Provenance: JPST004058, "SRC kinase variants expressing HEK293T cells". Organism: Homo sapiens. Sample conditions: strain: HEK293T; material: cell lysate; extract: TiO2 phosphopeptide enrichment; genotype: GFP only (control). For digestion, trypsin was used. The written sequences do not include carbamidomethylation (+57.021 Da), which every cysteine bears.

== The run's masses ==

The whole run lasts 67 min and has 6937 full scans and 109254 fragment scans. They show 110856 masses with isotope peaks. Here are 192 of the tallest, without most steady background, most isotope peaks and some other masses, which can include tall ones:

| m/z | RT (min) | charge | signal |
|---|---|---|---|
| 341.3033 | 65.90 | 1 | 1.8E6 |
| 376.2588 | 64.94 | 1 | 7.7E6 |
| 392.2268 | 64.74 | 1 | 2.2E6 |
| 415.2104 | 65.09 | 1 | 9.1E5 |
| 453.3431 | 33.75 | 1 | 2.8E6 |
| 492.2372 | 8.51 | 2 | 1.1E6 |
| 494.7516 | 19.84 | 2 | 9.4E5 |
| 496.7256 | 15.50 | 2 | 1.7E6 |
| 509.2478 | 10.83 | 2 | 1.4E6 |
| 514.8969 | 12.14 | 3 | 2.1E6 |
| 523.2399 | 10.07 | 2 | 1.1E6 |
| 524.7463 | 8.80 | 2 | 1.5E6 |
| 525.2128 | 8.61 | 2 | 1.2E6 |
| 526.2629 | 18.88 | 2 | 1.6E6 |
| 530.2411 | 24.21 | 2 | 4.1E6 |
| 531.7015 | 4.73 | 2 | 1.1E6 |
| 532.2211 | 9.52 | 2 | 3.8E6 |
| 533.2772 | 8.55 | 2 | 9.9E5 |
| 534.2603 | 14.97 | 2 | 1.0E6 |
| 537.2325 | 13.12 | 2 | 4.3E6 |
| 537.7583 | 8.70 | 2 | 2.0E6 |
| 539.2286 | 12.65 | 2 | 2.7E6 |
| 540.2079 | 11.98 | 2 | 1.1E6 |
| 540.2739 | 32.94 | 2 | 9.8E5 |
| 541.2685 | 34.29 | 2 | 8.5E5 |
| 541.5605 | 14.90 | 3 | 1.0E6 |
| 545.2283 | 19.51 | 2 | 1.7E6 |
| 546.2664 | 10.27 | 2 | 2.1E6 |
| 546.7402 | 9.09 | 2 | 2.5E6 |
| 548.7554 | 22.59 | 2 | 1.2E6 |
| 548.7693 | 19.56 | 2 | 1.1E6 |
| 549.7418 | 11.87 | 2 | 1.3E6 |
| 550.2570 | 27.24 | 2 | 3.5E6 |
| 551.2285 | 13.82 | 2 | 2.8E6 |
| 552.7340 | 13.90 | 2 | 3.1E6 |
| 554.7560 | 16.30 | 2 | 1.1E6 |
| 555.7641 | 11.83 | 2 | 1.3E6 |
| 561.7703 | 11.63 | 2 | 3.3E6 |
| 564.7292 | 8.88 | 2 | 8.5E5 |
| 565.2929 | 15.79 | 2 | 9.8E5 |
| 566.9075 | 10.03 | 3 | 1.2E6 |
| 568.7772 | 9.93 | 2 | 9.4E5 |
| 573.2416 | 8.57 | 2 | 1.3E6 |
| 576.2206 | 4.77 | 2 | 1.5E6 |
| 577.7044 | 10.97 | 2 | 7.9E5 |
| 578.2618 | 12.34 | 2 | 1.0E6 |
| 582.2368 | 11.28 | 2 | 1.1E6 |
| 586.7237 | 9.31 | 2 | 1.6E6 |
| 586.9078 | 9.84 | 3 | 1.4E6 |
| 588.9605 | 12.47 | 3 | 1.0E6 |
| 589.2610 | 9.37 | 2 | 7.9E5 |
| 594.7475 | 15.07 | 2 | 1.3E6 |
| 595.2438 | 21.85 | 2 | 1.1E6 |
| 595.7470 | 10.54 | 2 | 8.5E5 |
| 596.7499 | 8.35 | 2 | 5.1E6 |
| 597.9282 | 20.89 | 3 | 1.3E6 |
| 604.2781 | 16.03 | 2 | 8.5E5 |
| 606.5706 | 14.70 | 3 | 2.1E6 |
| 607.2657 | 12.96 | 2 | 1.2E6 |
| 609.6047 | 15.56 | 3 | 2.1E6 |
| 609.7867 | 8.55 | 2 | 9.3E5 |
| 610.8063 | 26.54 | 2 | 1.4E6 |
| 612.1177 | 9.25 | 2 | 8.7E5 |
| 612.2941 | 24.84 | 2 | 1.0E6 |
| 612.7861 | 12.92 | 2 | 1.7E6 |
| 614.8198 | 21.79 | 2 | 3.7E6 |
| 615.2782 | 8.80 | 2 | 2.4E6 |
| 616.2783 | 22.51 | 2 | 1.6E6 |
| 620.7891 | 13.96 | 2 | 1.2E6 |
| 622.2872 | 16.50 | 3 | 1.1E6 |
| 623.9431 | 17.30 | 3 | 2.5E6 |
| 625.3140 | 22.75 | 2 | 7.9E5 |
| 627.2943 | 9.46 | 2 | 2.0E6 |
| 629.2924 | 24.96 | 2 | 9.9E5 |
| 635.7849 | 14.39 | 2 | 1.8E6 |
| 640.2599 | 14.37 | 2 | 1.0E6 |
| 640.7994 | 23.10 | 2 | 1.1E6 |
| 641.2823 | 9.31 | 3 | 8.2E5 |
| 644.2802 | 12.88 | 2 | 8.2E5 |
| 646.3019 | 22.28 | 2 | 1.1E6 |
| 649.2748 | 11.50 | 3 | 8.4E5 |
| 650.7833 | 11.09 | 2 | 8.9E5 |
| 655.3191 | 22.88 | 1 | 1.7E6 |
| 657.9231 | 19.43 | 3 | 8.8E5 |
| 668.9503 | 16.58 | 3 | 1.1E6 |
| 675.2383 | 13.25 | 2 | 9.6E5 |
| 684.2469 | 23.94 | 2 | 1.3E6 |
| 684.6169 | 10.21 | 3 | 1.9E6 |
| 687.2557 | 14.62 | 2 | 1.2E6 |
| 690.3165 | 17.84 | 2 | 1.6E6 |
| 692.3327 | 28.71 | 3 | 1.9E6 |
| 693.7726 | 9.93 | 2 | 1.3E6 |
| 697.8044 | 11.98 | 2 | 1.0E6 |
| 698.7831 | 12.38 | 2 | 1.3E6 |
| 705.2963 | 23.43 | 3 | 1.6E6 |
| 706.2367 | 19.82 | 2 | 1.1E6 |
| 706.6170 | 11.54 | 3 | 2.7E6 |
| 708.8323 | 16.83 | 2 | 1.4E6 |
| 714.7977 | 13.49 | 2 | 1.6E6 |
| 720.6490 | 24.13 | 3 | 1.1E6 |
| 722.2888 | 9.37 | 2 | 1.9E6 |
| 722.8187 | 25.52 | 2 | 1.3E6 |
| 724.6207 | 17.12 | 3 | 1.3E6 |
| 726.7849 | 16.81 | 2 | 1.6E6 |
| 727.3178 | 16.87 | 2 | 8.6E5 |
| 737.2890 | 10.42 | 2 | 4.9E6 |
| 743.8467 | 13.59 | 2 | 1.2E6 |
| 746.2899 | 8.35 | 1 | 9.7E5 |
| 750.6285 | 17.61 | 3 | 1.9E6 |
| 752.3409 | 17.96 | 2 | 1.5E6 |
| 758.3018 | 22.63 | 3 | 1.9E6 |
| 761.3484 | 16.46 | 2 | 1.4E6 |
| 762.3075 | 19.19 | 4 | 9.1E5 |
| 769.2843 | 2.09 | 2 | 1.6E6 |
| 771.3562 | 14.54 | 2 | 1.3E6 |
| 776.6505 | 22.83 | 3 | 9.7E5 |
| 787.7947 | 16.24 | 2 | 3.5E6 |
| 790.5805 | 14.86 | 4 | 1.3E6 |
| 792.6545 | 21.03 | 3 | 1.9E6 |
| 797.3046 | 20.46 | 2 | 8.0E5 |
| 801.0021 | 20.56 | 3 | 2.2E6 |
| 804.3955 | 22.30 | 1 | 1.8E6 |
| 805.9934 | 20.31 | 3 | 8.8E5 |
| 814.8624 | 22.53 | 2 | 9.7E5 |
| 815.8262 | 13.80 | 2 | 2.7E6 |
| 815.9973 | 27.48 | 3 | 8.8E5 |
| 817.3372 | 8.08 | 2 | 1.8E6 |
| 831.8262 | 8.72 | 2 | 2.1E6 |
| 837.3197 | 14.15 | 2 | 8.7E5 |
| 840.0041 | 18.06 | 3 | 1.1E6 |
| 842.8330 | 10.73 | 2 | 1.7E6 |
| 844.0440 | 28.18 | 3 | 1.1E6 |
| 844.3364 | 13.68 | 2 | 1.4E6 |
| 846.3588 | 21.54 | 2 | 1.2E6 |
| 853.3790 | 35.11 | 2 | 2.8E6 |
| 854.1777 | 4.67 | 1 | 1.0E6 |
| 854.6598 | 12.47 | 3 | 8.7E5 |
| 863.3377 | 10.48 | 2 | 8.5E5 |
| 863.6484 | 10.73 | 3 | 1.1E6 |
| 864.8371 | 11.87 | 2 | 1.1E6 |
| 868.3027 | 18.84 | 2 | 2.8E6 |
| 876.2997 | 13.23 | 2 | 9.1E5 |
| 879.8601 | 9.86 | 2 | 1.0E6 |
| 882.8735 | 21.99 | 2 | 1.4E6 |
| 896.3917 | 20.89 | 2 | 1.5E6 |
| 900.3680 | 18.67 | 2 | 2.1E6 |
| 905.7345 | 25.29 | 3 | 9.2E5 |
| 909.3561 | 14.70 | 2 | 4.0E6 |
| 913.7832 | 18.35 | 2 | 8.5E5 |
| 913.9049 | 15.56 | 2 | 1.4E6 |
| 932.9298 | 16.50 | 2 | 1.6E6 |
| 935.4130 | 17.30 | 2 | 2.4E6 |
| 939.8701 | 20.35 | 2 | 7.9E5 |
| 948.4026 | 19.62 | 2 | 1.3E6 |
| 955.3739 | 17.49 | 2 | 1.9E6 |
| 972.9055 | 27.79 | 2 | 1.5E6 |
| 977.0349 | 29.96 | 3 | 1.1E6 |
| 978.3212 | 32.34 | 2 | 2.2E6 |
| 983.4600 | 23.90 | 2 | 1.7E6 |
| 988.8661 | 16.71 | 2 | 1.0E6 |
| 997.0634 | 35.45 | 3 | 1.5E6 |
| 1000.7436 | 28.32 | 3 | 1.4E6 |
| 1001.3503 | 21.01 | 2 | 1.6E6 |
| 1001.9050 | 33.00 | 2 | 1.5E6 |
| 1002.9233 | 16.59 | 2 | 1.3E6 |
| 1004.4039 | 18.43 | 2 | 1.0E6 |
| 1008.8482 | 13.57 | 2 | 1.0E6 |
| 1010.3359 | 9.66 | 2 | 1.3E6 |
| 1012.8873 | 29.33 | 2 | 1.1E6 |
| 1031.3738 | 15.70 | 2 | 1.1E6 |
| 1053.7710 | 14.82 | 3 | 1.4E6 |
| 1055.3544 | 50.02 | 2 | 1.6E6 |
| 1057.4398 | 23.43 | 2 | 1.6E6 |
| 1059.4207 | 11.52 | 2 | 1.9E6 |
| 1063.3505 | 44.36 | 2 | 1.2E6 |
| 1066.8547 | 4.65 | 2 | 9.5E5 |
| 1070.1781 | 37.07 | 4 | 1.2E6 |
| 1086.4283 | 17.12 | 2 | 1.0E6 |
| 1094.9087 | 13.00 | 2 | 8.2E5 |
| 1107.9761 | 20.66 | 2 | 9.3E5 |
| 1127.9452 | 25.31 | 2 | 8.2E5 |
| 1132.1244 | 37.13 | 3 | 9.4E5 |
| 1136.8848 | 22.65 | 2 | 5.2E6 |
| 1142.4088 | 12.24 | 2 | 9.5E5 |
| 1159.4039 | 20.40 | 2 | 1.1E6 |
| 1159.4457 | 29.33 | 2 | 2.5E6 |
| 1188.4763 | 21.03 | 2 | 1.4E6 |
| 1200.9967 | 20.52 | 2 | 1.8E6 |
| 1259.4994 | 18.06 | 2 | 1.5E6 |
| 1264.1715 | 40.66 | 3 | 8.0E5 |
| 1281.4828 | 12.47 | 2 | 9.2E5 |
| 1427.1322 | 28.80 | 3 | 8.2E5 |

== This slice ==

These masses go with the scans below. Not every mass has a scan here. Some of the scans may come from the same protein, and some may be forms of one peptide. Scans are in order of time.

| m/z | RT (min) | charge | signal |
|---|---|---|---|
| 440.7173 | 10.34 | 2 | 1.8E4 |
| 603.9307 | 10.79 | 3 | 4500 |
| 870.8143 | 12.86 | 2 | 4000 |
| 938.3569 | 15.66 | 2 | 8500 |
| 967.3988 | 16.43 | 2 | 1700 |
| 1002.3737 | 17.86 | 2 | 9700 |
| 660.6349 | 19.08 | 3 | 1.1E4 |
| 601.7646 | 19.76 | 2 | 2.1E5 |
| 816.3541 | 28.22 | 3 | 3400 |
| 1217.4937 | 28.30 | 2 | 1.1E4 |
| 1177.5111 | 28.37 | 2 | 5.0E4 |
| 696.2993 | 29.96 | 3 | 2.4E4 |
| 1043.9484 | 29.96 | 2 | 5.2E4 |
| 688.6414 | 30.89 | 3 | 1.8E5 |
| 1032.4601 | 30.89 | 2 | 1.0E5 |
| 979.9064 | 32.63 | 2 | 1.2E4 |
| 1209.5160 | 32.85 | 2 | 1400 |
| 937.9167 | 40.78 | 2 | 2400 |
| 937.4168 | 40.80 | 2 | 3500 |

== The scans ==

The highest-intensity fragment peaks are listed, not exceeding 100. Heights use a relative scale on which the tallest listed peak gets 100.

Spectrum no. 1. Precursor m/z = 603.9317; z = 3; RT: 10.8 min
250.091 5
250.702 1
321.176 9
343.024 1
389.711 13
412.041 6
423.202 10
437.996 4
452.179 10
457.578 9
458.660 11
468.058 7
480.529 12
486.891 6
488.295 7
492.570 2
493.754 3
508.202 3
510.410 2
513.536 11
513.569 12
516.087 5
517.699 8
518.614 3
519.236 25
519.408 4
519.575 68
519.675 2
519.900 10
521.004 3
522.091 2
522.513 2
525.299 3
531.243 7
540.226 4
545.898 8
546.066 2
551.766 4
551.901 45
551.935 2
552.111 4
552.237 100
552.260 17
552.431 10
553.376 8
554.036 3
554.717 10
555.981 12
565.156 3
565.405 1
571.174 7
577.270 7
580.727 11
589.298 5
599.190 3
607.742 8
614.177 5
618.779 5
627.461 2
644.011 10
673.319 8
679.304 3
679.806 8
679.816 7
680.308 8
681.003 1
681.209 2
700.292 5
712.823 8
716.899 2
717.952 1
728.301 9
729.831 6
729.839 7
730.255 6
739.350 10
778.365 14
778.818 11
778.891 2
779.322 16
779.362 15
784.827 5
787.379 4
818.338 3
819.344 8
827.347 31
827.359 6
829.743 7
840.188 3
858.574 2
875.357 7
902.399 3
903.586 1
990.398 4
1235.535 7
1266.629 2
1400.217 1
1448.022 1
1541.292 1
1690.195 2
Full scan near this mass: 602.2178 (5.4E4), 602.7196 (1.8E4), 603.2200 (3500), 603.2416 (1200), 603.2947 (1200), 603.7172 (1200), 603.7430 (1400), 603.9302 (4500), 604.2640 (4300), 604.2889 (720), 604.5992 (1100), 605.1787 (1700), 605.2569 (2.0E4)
Annotated peaks:
m/z 321.176: y(3)
m/z 875.357: y(8)
m/z 990.398: y(9)
m/z 607.742: y(11)++
m/z 728.301: y(14)++
m/z 778.818: y(15)++
m/z 827.347: y(16)++
m/z 551.901: y(16)+++
m/z 679.304: y(14)-H3PO4++
m/z 729.831: y(15)-H3PO4++
m/z 778.365: y(16)-H3PO4++
m/z 818.338: y(16)-H2O++
m/z 531.243: b(12)-H2O++
m/z 779.322: y(15)++ iso1
Rank 1: GVPTGPSHSDSGRSS(+79.97)SSK (30%) / GVPTGPSHSDS(+79.97)GRSSSSK (25%) / GVPTGPSHSDSGRS(+79.97)SSSK (25%) / other (20%)
The peaks do not settle the modification site.
Source protein: Leucine zipper putative tumor suppressor 2 (LZTS2, Q9BRK4), if the peptide is right

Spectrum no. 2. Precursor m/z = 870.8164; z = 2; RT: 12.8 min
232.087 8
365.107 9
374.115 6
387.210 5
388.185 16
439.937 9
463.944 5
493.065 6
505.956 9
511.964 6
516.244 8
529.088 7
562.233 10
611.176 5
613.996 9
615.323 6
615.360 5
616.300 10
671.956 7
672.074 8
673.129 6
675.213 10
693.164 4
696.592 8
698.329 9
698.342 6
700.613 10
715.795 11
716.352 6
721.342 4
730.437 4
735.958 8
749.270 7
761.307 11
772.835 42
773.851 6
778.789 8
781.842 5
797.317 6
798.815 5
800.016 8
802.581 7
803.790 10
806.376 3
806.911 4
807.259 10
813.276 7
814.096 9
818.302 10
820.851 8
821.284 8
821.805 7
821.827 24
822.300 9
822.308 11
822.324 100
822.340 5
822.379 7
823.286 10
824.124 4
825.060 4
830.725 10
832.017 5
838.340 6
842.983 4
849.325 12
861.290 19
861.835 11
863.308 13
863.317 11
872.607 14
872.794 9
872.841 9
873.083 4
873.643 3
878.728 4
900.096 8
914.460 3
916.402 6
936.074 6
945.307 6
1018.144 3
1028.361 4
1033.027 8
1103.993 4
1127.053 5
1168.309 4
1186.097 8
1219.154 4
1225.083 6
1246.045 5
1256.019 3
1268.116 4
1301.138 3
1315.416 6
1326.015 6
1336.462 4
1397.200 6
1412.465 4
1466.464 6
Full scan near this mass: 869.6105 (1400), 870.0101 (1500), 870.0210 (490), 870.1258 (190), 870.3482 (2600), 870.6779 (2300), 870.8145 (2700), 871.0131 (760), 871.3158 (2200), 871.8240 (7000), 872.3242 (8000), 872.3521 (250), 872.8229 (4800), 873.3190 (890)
Annotated peaks: none
Rank 1: S(+79.97)SDSDSSDSESDTGKR with an M+1 precursor (50%) / other (50%)
Source protein: Zinc finger CCHC domain-containing protein 17 (ZCCHC17, Q9NP64), if the peptide is right

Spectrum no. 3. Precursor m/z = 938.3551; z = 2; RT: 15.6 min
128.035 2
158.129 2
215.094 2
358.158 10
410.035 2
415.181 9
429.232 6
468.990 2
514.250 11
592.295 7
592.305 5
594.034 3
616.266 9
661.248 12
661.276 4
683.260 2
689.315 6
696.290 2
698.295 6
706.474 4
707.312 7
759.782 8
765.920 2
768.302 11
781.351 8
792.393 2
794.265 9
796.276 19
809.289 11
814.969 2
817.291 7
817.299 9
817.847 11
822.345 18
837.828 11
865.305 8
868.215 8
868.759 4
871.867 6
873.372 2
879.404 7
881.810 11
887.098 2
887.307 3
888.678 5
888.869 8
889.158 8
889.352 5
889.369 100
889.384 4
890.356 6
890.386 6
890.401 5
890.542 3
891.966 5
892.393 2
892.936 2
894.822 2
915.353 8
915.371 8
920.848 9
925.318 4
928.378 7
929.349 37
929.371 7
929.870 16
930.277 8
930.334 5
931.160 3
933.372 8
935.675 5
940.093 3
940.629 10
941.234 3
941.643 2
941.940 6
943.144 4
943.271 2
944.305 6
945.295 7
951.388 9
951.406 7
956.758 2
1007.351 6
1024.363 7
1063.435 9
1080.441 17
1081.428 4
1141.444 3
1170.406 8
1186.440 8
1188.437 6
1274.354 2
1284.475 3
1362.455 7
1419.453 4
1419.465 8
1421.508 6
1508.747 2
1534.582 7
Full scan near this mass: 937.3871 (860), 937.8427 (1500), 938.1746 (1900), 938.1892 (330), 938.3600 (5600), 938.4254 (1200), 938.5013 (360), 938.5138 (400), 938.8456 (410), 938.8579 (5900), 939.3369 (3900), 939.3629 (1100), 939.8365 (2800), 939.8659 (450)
Annotated peaks:
m/z 822.345: y(10)
m/z 951.388: y(11)
m/z 1080.441: y(12)
m/z 796.276: b(7)
m/z 925.318: b(8)
m/z 933.372: y(11)-H2O
m/z 1534.582: y(16)-H2O
m/z 768.302: y(16)-NH3++
m/z 929.349: prec-H2O++
Rank 1: (-17.03)-QDPGDNWEEGGGGGGGM(+15.99)EK (60%) / other (40%)
Source protein: Protein CDV3 homolog (CDV3, Q9UKY7), if the peptide is right

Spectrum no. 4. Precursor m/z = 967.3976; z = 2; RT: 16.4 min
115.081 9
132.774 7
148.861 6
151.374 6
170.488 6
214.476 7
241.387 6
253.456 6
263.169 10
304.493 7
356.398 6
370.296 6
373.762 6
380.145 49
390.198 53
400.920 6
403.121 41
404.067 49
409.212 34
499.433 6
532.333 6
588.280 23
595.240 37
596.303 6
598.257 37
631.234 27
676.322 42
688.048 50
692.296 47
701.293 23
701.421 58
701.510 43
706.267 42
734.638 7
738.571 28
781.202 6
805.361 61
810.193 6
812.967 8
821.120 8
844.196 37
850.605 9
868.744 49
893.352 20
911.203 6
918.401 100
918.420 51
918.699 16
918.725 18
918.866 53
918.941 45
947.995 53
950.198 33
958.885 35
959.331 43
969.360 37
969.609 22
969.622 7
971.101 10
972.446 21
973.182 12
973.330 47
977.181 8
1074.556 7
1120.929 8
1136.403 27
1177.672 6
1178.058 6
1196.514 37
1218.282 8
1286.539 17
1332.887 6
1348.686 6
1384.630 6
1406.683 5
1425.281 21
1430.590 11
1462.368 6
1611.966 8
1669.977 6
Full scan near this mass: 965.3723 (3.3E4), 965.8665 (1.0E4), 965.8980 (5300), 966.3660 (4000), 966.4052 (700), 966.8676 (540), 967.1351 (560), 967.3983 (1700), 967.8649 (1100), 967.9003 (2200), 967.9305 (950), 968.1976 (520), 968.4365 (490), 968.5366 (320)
Annotated peaks:
m/z 380.145: b(3)
m/z 706.267: b(7)
m/z 1136.403: b(11)
m/z 631.234: b(6)-H2O
m/z 918.401: prec-H3PO4++
m/z 958.885: prec-NH3++
Rank 1: YESGPDGGEEDGTGS(+79.97)LKR (35%) / YESGPDGGEEDGT(+79.97)GSLKR (20%) / other (45%)
The peaks do not settle the modification site.
Source protein: Isoform N of Kinesin light chain 1 (KLC1, Q07866-6), if the peptide is right

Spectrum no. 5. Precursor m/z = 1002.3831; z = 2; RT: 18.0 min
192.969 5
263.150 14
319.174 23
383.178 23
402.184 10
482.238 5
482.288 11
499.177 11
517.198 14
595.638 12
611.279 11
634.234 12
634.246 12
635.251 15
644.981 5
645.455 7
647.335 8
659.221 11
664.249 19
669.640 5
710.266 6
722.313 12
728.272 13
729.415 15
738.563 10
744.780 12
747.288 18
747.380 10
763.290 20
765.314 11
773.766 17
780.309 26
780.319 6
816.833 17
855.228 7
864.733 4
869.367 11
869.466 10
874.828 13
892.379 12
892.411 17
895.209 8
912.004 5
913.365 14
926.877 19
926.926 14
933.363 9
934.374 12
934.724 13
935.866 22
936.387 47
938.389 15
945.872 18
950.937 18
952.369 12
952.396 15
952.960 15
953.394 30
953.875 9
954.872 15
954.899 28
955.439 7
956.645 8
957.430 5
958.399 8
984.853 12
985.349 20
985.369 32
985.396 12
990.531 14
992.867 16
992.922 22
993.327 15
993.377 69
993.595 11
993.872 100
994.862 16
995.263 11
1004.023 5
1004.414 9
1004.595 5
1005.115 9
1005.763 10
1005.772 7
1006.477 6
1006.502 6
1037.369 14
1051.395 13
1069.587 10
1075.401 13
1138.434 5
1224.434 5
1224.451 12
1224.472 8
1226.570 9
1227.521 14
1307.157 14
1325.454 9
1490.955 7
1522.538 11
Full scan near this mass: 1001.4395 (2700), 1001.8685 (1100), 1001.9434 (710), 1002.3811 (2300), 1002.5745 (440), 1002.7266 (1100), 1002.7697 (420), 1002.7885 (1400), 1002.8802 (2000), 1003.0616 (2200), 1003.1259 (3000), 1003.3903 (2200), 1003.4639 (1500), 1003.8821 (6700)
Annotated peaks:
m/z 319.174: y(3)
m/z 482.238: y(4)
m/z 611.279: y(5)
m/z 869.367: y(7)
m/z 1224.434: y(10)
m/z 744.780: y(12)++
m/z 780.319: b(7)
m/z 1522.538: b(13)
m/z 722.313: y(6)-H2O
m/z 938.389: y(8)-H3PO4
m/z 1227.521: y(11)-H3PO4
m/z 499.177: b(5)-NH3
m/z 763.290: b(7)-NH3
m/z 953.394: prec-H3PO4++
m/z 993.377: prec-H2O++
m/z 993.872: prec-NH3++
Rank 1: QQGSDYTSTS(+79.97)EEEYGSR (90%) / QQGSDYTS(+79.97)TSEEEYGSR (5%)
The peaks do not settle the modification site.
Source protein: Centrosomal protein of 170 kDa protein B (CEP170B, Q9Y4F5)

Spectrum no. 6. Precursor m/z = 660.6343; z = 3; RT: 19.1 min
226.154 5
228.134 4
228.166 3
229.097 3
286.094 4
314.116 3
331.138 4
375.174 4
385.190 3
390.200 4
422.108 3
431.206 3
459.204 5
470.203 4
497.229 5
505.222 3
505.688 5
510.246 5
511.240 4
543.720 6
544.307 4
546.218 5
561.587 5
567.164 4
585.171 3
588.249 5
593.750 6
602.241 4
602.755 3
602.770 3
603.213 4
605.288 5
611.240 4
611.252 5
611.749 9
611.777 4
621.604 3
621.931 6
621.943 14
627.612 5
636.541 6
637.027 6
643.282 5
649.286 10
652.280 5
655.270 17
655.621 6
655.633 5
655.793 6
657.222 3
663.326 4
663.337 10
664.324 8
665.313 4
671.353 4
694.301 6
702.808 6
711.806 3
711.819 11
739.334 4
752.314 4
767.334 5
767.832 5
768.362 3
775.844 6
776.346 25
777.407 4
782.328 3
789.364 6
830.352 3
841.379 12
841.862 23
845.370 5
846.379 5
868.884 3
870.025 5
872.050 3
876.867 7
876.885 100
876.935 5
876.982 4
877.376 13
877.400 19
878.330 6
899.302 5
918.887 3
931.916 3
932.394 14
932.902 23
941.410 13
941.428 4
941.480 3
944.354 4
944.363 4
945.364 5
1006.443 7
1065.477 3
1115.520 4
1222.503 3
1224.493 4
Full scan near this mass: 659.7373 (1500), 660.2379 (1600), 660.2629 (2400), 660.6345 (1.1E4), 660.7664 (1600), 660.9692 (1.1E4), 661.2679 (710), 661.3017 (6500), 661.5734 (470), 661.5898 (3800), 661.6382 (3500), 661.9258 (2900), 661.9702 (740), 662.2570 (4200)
Annotated peaks:
m/z 390.200: y(3)
m/z 505.222: y(4)
m/z 878.330: y(7)
m/z 1006.443: y(8)
m/z 1222.503: y(10)
m/z 611.749: y(10)++
m/z 655.270: y(11)++
m/z 711.819: y(12)++
m/z 775.844: y(13)++
m/z 841.379: y(14)++
m/z 876.885: y(15)++
m/z 627.612: y(16)+++
m/z 228.134: b(2)
m/z 671.353: b(6)
m/z 602.241: y(5)-H2O
m/z 602.755: y(10)-H2O++
m/z 702.808: y(12)-H2O++
m/z 767.334: y(13)-NH3++
m/z 931.916: y(16)-H2O++
m/z 932.394: y(16)-NH3++
m/z 459.204: internal QAMQ
m/z 767.832: y(13)-NH3++ iso1
m/z 932.902: y(16)-NH3++ iso1
Rank 1: VQAMQISSEKEEDDNEK (99%)
Source protein: Protein CDV3 homolog (CDV3, Q9UKY7)

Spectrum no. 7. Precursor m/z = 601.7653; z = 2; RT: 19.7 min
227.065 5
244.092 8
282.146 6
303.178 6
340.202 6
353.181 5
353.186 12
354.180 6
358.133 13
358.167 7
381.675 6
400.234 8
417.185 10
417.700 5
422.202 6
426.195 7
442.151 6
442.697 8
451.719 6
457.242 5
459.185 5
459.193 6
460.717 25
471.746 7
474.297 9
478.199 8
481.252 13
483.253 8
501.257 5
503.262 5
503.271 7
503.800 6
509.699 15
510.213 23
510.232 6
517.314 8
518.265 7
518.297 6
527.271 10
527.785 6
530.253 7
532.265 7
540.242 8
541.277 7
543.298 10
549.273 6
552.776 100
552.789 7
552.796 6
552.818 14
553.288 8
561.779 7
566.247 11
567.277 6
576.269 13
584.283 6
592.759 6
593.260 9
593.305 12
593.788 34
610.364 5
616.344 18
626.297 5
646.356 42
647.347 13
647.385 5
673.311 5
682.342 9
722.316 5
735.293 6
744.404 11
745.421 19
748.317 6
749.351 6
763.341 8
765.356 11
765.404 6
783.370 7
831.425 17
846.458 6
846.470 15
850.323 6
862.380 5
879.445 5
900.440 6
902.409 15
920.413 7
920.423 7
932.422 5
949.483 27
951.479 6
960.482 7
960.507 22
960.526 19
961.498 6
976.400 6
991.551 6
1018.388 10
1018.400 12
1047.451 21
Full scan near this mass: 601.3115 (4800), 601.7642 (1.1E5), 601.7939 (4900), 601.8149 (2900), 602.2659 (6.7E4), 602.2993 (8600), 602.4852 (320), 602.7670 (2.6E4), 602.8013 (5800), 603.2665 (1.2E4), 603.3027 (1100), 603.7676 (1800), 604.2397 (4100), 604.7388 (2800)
Annotated peaks:
m/z 340.202: y(3)
m/z 1018.400: y(9)
m/z 509.699: y(9)++
m/z 566.247: y(10)++
m/z 748.317: b(7)
m/z 976.400: b(9)
m/z 1047.451: b(10)
m/z 381.675: y(7)-H3PO4++
m/z 920.423: y(9)-H3PO4
m/z 460.717: y(9)-H3PO4++
m/z 549.273: b(6)-H3PO4
m/z 765.356: b(8)-H3PO4
m/z 949.483: b(10)-H3PO4
m/z 552.776: prec-H3PO4++
m/z 592.759: prec-H2O++
m/z 593.260: prec-NH3++
Rank 1: ALSAS(+79.97)HTDLAH (70%) / ALSASHT(+79.97)DLAH (15%) / ALS(+79.97)ASHTDLAH (10%)
The peaks do not settle the modification site.
Source protein: Isoform N of Kinesin light chain 1 (KLC1, Q07866-6) (or a close relative)
Probable co-eluting peptide: DQNTVETLQR, charge 2, m/z 602.30; its peaks: b(2) 244.092, y(2) 303.178, b(4) 459.185, y(5) 646.356, y(6) 745.421, y(7) 846.470, y(8) 960.507

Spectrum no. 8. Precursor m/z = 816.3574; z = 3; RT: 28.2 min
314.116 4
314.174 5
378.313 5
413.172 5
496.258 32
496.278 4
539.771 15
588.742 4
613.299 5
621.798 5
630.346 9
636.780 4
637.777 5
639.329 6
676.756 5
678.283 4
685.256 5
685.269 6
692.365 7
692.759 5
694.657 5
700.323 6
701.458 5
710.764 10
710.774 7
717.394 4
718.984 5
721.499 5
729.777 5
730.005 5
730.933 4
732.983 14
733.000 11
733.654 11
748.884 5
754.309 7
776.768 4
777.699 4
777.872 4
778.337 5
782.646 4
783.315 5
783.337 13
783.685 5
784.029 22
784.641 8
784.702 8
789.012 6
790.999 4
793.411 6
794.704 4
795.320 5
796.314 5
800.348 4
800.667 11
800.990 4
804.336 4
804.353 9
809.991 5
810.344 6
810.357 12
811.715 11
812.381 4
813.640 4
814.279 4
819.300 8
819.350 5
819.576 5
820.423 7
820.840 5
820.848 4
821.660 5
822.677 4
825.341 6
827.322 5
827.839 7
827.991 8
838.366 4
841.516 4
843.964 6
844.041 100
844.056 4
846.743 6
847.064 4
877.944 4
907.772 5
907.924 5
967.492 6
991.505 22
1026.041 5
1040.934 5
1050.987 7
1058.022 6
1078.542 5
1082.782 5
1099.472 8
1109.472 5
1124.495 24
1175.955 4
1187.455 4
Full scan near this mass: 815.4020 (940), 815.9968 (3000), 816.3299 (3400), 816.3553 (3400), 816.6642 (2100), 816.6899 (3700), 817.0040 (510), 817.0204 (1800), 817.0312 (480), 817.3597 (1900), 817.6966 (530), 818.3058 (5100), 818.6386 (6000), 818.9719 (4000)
Annotated peaks:
m/z 630.346: y(6)
m/z 793.411: y(7)
m/z 991.505: y(9)
m/z 496.258: y(9)++
m/z 1078.542: y(10)
m/z 539.771: y(10)++
m/z 732.983: y(19)+++
m/z 685.256: b(11)++
m/z 827.839: b(14)++
m/z 907.924: y(16)-NH3++
m/z 676.756: b(11)-NH3++
m/z 819.300: b(14)-NH3++
m/z 783.685: prec-H3PO4+++
m/z 810.344: prec-H2O+++
Rank 1: YSPTS(+79.97)PKYS(+79.97)PTSPTYSPTTPK (25%) / YS(+79.97)PTSPKYS(+79.97)PTSPTYSPTTPK (15%) / YS(+79.97)PTS(+79.97)PKYSPTSPTYSPTTPK (5%) / other (55%)
The peaks do not settle the modification site.
Source protein: DNA-directed RNA polymerase II subunit RPB1 (POLR2A, P24928), if the peptide is right

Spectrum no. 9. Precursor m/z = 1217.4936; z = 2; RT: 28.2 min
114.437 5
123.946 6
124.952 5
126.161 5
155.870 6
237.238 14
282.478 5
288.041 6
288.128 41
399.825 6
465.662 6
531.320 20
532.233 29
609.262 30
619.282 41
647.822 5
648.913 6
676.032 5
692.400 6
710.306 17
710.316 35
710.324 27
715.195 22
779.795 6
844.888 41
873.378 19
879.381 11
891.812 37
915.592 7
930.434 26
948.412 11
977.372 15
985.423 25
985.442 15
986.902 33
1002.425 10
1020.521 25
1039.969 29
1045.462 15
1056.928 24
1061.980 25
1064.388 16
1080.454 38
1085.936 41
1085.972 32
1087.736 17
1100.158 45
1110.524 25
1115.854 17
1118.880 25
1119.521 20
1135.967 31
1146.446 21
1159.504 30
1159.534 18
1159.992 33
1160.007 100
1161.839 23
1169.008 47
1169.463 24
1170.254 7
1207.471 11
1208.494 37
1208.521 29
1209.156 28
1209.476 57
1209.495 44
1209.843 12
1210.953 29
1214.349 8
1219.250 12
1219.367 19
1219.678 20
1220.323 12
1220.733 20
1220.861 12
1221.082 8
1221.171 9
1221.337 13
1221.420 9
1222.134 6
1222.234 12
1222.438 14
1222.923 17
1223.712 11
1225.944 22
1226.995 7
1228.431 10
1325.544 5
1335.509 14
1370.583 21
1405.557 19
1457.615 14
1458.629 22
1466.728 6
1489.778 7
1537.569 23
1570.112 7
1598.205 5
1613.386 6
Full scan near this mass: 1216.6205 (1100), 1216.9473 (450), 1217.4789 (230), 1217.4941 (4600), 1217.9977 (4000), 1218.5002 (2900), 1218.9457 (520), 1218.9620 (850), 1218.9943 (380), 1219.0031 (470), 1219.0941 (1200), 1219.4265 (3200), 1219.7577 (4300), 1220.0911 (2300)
Annotated peaks:
m/z 609.262: y(5)
m/z 710.316: y(6)
m/z 873.378: y(7)
m/z 1002.425: y(8)
m/z 1370.583: y(12)
m/z 1457.615: y(13)
m/z 1135.967: y(20)++
m/z 977.372: b(8)
m/z 1064.388: b(9)
m/z 1335.509: b(12)
m/z 1169.463: y(10)-NH3
m/z 532.233: b(5)-H3PO4
m/z 879.381: b(8)-H3PO4
m/z 1208.494: prec-H2O++
m/z 1458.629: y(13) iso1
Rank 1: YTPTS(+79.97)PSYSPSSPEYTPTS(+79.97)PK (50%) / YTPT(+79.97)SPSYSPSSPEYTPTS(+79.97)PK (10%) / YTPTS(+79.97)PSYSPSSPEYTPT(+79.97)SPK (5%) / YT(+79.97)PTSPSYSPSSPEYTPTS(+79.97)PK (5%) / other (30%)
The peaks do not settle the modification site.
Source protein: DNA-directed RNA polymerase II subunit RPB1 (POLR2A, P24928), if the peptide is right

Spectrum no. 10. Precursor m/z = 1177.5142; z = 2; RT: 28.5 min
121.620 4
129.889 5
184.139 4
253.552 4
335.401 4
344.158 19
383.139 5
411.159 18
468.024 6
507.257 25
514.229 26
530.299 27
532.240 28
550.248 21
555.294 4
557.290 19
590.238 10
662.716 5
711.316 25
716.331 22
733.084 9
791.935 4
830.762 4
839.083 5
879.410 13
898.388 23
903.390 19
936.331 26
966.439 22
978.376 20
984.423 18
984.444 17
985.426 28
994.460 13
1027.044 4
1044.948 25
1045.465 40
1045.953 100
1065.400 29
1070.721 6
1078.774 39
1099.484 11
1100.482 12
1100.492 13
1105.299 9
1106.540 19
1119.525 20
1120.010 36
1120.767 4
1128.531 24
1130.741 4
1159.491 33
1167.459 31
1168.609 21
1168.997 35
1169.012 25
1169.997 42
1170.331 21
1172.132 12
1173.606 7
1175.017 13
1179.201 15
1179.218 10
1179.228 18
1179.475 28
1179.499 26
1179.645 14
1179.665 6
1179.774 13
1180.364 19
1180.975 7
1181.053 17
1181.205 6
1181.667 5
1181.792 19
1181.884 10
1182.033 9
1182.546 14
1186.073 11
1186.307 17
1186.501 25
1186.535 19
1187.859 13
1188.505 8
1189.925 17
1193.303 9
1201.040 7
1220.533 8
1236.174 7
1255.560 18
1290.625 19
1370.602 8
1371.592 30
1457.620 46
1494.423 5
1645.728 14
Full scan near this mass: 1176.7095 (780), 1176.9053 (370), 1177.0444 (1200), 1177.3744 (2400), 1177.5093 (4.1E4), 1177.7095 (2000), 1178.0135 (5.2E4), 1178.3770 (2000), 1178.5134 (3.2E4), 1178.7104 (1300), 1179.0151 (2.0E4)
Annotated peaks:
m/z 411.159: y(3)
m/z 1099.484: y(9)
m/z 1186.501: y(10)
m/z 1370.602: y(12)
m/z 1457.620: y(13)
m/z 1045.465: y(19)++
m/z 550.248: b(5)
m/z 984.423: b(9)
m/z 1255.560: b(12)
m/z 344.158: b(3)-H2O
m/z 532.240: b(5)-H2O
m/z 716.331: b(7)-H2O
m/z 966.439: b(9)-H2O
m/z 1128.531: prec-H3PO4++
m/z 1168.997: prec-NH3++
m/z 1100.482: y(9) iso1
m/z 1100.492: y(9) iso1
Rank 1: YTPTSPSYSPSSPEYTPTS(+79.97)PK (40%) / YTPTSPSYSPSSPEY(+79.97)TPTSPK (25%) / YTPTSPSYSPSSPEYT(+79.97)PTSPK (15%) / YTPTSPSYSPSSPEYTPT(+79.97)SPK (5%)
The peaks do not settle the modification site.
Source protein: DNA-directed RNA polymerase II subunit RPB1 (POLR2A, P24928)

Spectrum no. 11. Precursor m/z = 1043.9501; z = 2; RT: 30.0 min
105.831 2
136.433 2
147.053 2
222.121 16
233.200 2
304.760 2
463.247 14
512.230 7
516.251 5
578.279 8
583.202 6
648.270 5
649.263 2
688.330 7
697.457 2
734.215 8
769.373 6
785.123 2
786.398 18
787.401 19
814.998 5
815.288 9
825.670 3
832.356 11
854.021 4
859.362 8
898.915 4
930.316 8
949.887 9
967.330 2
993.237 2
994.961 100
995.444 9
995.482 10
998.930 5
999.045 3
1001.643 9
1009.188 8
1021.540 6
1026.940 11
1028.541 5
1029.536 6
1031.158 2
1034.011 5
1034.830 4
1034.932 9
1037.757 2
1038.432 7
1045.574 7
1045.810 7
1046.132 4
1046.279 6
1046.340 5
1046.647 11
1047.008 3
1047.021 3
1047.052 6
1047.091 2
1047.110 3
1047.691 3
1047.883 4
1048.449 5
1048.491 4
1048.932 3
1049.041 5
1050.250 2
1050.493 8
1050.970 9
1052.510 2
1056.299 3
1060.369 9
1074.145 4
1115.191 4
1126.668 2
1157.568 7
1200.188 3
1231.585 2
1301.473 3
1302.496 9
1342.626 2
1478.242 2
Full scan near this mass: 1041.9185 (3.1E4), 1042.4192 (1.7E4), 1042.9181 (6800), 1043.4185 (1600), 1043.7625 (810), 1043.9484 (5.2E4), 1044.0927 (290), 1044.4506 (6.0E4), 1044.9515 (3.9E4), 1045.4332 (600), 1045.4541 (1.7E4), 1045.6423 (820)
Annotated peaks:
m/z 815.288: y(6)
m/z 930.316: y(7)
m/z 1301.473: y(10)
m/z 786.398: b(7)
m/z 1028.541: b(9)
m/z 1157.568: b(10)
m/z 832.356: y(7)-H3PO4
m/z 769.373: b(7)-NH3
m/z 994.961: prec-H3PO4++
m/z 1034.932: prec-H2O++
m/z 1029.536: b(9) iso1
Rank 1: KQEETAVLEEDS(+79.97)ADWEK (90%)
Source protein: Synapse-associated protein 1 (SYAP1, Q96A49)

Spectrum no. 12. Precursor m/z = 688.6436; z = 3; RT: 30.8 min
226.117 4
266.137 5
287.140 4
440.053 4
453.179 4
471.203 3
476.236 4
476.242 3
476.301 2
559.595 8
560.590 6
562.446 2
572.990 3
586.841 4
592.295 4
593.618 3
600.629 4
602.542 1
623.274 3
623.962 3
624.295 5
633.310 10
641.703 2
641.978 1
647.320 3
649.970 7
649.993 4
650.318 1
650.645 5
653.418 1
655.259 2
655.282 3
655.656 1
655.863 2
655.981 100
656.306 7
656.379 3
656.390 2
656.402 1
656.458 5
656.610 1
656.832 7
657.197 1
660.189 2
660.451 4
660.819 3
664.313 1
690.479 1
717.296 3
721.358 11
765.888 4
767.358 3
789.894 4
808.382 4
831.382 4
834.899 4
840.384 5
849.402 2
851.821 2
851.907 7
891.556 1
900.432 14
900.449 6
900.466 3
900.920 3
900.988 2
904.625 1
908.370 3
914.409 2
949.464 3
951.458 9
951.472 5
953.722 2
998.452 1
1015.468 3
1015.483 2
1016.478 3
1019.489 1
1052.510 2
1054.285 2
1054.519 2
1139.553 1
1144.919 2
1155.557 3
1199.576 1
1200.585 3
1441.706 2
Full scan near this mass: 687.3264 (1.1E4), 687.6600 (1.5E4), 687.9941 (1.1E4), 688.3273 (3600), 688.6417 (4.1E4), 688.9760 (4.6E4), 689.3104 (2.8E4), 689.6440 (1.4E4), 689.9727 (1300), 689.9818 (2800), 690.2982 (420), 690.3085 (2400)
Annotated peaks:
m/z 951.458: y(8)
m/z 476.236: y(8)++
m/z 1052.510: y(9)
m/z 1199.576: y(10)
m/z 656.832: y(11)++
m/z 1441.706: y(12)
m/z 721.358: y(12)++
m/z 808.382: y(14)++
m/z 851.907: y(15)++
m/z 900.432: y(16)++
m/z 767.358: b(8)-H3PO4
m/z 1015.468: b(10)-H3PO4
m/z 660.819: b(13)-H3PO4++
m/z 655.981: prec-H3PO4+++
m/z 1016.478: b(10)-H3PO4 iso1
Rank 1: S(+79.97)PPSSSEIFTPAHEENVR (99%)
Source protein: Mapk-regulated corepressor-interacting protein 1 (MCRIP1, C9JLW8)

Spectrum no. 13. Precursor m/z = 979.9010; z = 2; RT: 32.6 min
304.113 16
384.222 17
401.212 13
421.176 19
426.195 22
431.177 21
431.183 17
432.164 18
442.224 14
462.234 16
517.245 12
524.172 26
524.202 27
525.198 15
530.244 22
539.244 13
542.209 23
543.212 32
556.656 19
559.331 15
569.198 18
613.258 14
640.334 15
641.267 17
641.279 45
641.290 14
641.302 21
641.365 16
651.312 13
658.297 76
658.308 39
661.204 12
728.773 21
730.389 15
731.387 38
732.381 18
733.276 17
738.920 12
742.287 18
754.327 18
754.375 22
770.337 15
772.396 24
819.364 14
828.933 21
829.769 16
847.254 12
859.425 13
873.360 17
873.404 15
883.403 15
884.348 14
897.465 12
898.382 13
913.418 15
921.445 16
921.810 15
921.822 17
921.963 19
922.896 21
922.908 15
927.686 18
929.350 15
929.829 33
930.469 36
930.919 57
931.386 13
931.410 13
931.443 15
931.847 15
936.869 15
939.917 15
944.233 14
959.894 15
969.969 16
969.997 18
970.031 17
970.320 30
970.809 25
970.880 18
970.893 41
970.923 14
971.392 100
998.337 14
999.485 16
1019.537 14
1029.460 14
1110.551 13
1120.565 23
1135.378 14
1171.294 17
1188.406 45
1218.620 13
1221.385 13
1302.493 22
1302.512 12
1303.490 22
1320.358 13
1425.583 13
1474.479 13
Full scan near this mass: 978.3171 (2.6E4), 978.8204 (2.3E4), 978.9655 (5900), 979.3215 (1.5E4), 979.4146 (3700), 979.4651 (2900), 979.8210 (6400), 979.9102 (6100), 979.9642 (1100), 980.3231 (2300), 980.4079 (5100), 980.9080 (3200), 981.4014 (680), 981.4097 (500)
Annotated peaks:
m/z 462.234: y(3)
m/z 1188.406: y(9)
m/z 658.308: b(6)
m/z 1029.460: b(9)
m/z 542.209: b(5)-NH3
m/z 641.279: b(6)-NH3
m/z 754.375: b(7)-NH3
m/z 883.403: b(8)-NH3
m/z 930.919: prec-H3PO4++
m/z 970.893: prec-H2O++
m/z 971.392: prec-NH3++
m/z 431.177: internal EETA
Rank 1: QEETAVLEEDS(+79.97)ADWEK (90%)
Source protein: Synapse-associated protein 1 (SYAP1, Q96A49)

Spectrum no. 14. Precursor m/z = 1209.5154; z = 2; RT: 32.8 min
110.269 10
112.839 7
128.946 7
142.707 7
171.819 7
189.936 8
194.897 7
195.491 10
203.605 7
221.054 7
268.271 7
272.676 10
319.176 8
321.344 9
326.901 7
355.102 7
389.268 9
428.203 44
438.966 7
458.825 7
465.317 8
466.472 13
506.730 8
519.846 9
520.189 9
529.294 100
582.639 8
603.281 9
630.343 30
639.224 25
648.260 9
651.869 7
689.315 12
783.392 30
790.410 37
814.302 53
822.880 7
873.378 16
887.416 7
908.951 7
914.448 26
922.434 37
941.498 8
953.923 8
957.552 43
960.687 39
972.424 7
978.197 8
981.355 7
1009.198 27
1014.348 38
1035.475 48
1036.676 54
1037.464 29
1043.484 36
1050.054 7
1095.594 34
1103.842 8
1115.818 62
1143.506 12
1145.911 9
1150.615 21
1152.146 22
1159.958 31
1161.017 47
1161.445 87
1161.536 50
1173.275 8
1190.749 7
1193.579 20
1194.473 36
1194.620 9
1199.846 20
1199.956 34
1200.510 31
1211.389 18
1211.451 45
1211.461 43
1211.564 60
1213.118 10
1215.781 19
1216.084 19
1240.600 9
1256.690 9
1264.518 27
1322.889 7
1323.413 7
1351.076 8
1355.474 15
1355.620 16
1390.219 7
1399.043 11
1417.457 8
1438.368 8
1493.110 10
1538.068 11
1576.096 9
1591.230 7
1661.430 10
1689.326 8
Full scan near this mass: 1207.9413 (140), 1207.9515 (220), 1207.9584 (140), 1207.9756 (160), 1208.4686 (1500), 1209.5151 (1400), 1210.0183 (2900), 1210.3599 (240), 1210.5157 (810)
Annotated peaks:
m/z 529.294: y(5)
m/z 630.343: y(6)
m/z 873.378: y(7)
m/z 972.424: y(8)
m/z 1161.445: b(10)
m/z 1035.475: y(19)-H3PO4++
m/z 1200.510: prec-H2O++
Rank 1: YSPTSPTYS(+79.97)PTSPVY(+79.97)TPTSPK (15%) / YSPTSPTYS(+79.97)PTS(+79.97)PVYTPTSPK (10%) / YSPTS(+79.97)PTYSPTSPVY(+79.97)TPTSPK (10%) / YSPTS(+79.97)PTYS(+79.97)PTSPVYTPTSPK (10%) / other (55%)
The peaks do not settle the modification site.
Source protein: DNA-directed RNA polymerase II subunit RPB1 (POLR2A, P24928), if the peptide is right

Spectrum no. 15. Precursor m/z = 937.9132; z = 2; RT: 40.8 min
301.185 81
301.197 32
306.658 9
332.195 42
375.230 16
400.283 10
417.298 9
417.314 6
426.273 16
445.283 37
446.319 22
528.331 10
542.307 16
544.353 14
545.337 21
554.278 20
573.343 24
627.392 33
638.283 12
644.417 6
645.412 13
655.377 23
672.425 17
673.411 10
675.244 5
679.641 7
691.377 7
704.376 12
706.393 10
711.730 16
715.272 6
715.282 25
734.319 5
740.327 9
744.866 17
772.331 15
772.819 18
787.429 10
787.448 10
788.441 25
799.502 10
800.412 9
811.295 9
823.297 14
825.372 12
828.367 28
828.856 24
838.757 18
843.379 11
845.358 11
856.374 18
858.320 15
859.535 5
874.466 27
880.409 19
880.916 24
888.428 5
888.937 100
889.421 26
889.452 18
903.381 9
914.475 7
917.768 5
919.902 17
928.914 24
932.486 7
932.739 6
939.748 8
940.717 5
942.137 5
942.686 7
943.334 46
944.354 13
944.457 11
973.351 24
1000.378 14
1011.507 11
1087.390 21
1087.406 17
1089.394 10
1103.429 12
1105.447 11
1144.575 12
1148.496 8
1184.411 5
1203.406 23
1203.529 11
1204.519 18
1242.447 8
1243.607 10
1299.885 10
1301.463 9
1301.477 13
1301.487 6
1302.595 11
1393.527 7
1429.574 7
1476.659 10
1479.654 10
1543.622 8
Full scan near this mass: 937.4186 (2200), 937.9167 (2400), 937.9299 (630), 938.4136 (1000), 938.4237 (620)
Annotated peaks:
m/z 301.185: y(3)
m/z 943.334: y(9)
m/z 1000.378: y(10)
m/z 1087.390: y(11)
m/z 1301.487: y(13)
m/z 1429.574: y(14)
m/z 715.282: y(14)++
m/z 828.367: y(16)++
m/z 332.195: b(3)
m/z 445.283: b(4)
m/z 573.343: b(5)
m/z 787.429: b(7)
m/z 874.466: b(8)
m/z 845.358: y(9)-H3PO4
m/z 1184.411: y(12)-H2O
m/z 1203.529: y(13)-H3PO4
m/z 655.377: b(6)-NH3
m/z 914.475: b(9)-NH3
m/z 1144.575: b(12)-H3PO4
m/z 888.428: prec-H3PO4++
m/z 928.914: prec-NH3++
m/z 426.273: internal ALLQ
m/z 888.937: prec-H3PO4++ iso1
Rank 1: FALLQVDSGSGS(+79.97)DSEPGK with an M+1 precursor (40%) / FALLQVDSGSGSDS(+79.97)EPGK with an M+1 precursor (30%) / FALLQVDSGS(+79.97)GSDSEPGK with an M+1 precursor (10%) / other (20%)
The peaks do not settle the modification site.
Source protein: G kinase-anchoring protein 1 (GKAP1, Q5VSY0)

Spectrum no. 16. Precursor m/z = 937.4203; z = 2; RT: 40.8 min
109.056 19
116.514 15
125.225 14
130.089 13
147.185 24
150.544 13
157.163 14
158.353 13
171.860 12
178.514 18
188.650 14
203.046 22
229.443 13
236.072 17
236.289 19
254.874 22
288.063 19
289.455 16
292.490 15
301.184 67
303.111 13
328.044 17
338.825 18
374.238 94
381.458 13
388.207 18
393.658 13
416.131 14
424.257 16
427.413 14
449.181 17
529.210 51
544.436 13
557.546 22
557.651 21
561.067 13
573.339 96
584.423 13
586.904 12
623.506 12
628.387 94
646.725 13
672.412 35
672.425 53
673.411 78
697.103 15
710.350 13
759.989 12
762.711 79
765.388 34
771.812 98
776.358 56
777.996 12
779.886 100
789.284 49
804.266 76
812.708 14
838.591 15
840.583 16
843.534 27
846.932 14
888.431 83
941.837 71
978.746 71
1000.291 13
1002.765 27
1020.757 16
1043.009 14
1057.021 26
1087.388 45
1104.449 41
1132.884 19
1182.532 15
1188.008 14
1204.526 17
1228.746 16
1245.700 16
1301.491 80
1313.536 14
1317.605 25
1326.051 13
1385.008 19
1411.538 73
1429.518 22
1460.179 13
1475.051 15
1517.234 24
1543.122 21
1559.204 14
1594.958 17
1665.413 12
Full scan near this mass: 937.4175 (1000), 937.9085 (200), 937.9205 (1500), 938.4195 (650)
Annotated peaks:
m/z 301.184: y(3)
m/z 1087.388: y(11)
m/z 1301.491: y(13)
m/z 771.812: y(15)++
m/z 573.339: b(5)
m/z 672.412: b(6)
m/z 130.089: y(1)-NH3
m/z 1104.449: y(12)-H3PO4
m/z 1411.538: y(14)-H2O
m/z 888.431: prec-H3PO4++
Rank 1: FALLQVDSGSGSDS(+79.97)EPGK (35%) / FALLQVDSGSGS(+79.97)DSEPGK (25%) / FALLQVDSGS(+79.97)GSDSEPGK (20%) / FALLQVDS(+79.97)GSGSDSEPGK (10%)
The peaks do not settle the modification site.
Source protein: G kinase-anchoring protein 1 (GKAP1, Q5VSY0)

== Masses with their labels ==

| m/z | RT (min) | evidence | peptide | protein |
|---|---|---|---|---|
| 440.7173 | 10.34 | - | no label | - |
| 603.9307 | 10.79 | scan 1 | GVPTGPSHSDSGRSS(+79.97)SSK (only a guess) | LZTS2, if the peptide is right |
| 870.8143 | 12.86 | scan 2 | S(+79.97)SDSDSSDSESDTGKR with an M+1 precursor (only a guess) | ZCCHC17, if the peptide is right |
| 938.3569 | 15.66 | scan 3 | (-17.03)-QDPGDNWEEGGGGGGGM(+15.99)EK (uncertain) | CDV3, if the peptide is right |
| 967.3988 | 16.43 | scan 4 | YESGPDGGEEDGTGS(+79.97)LKR (only a guess) | KLC1, if the peptide is right |
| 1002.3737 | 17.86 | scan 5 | QQGSDYTSTS(+79.97)EEEYGSR (site uncertain) | CEP170B |
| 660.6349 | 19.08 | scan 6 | VQAMQISSEKEEDDNEK | CDV3 |
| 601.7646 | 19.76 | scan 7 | ALSAS(+79.97)HTDLAH (site uncertain) | KLC1 (or a close relative) |
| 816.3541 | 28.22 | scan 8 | YSPTS(+79.97)PKYS(+79.97)PTSPTYSPTTPK (only a guess) | POLR2A, if the peptide is right |
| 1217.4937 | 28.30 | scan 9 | YTPTS(+79.97)PSYSPSSPEYTPTS(+79.97)PK (only a guess) | POLR2A, if the peptide is right |
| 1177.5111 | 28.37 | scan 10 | YTPTSPSYSPSSPEYTPTS(+79.97)PK (site uncertain) | POLR2A |
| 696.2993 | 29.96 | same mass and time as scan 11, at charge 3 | KQEETAVLEEDS(+79.97)ADWEK | SYAP1 |
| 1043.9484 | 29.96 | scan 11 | KQEETAVLEEDS(+79.97)ADWEK | SYAP1 |
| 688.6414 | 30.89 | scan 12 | S(+79.97)PPSSSEIFTPAHEENVR | MCRIP1 |
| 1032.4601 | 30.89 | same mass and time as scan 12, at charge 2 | S(+79.97)PPSSSEIFTPAHEENVR | MCRIP1 |
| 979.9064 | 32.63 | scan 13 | QEETAVLEEDS(+79.97)ADWEK | SYAP1 |
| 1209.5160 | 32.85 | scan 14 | YSPTSPTYS(+79.97)PTSPVY(+79.97)TPTSPK (only a guess) | POLR2A, if the peptide is right |
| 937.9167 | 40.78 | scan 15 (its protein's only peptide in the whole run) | FALLQVDSGSGS(+79.97)DSEPGK with an M+1 precursor (site uncertain) | GKAP1 (rests on one peptide) |
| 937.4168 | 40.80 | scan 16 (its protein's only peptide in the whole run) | FALLQVDSGSGSDS(+79.97)EPGK (site uncertain) | GKAP1 (rests on one peptide) |

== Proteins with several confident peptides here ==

- Scans 11 and 13: 2 peptides of Synapse-associated protein 1 (SYAP1, Q96A49). These scans cover residues 302-318 of its 352 residues.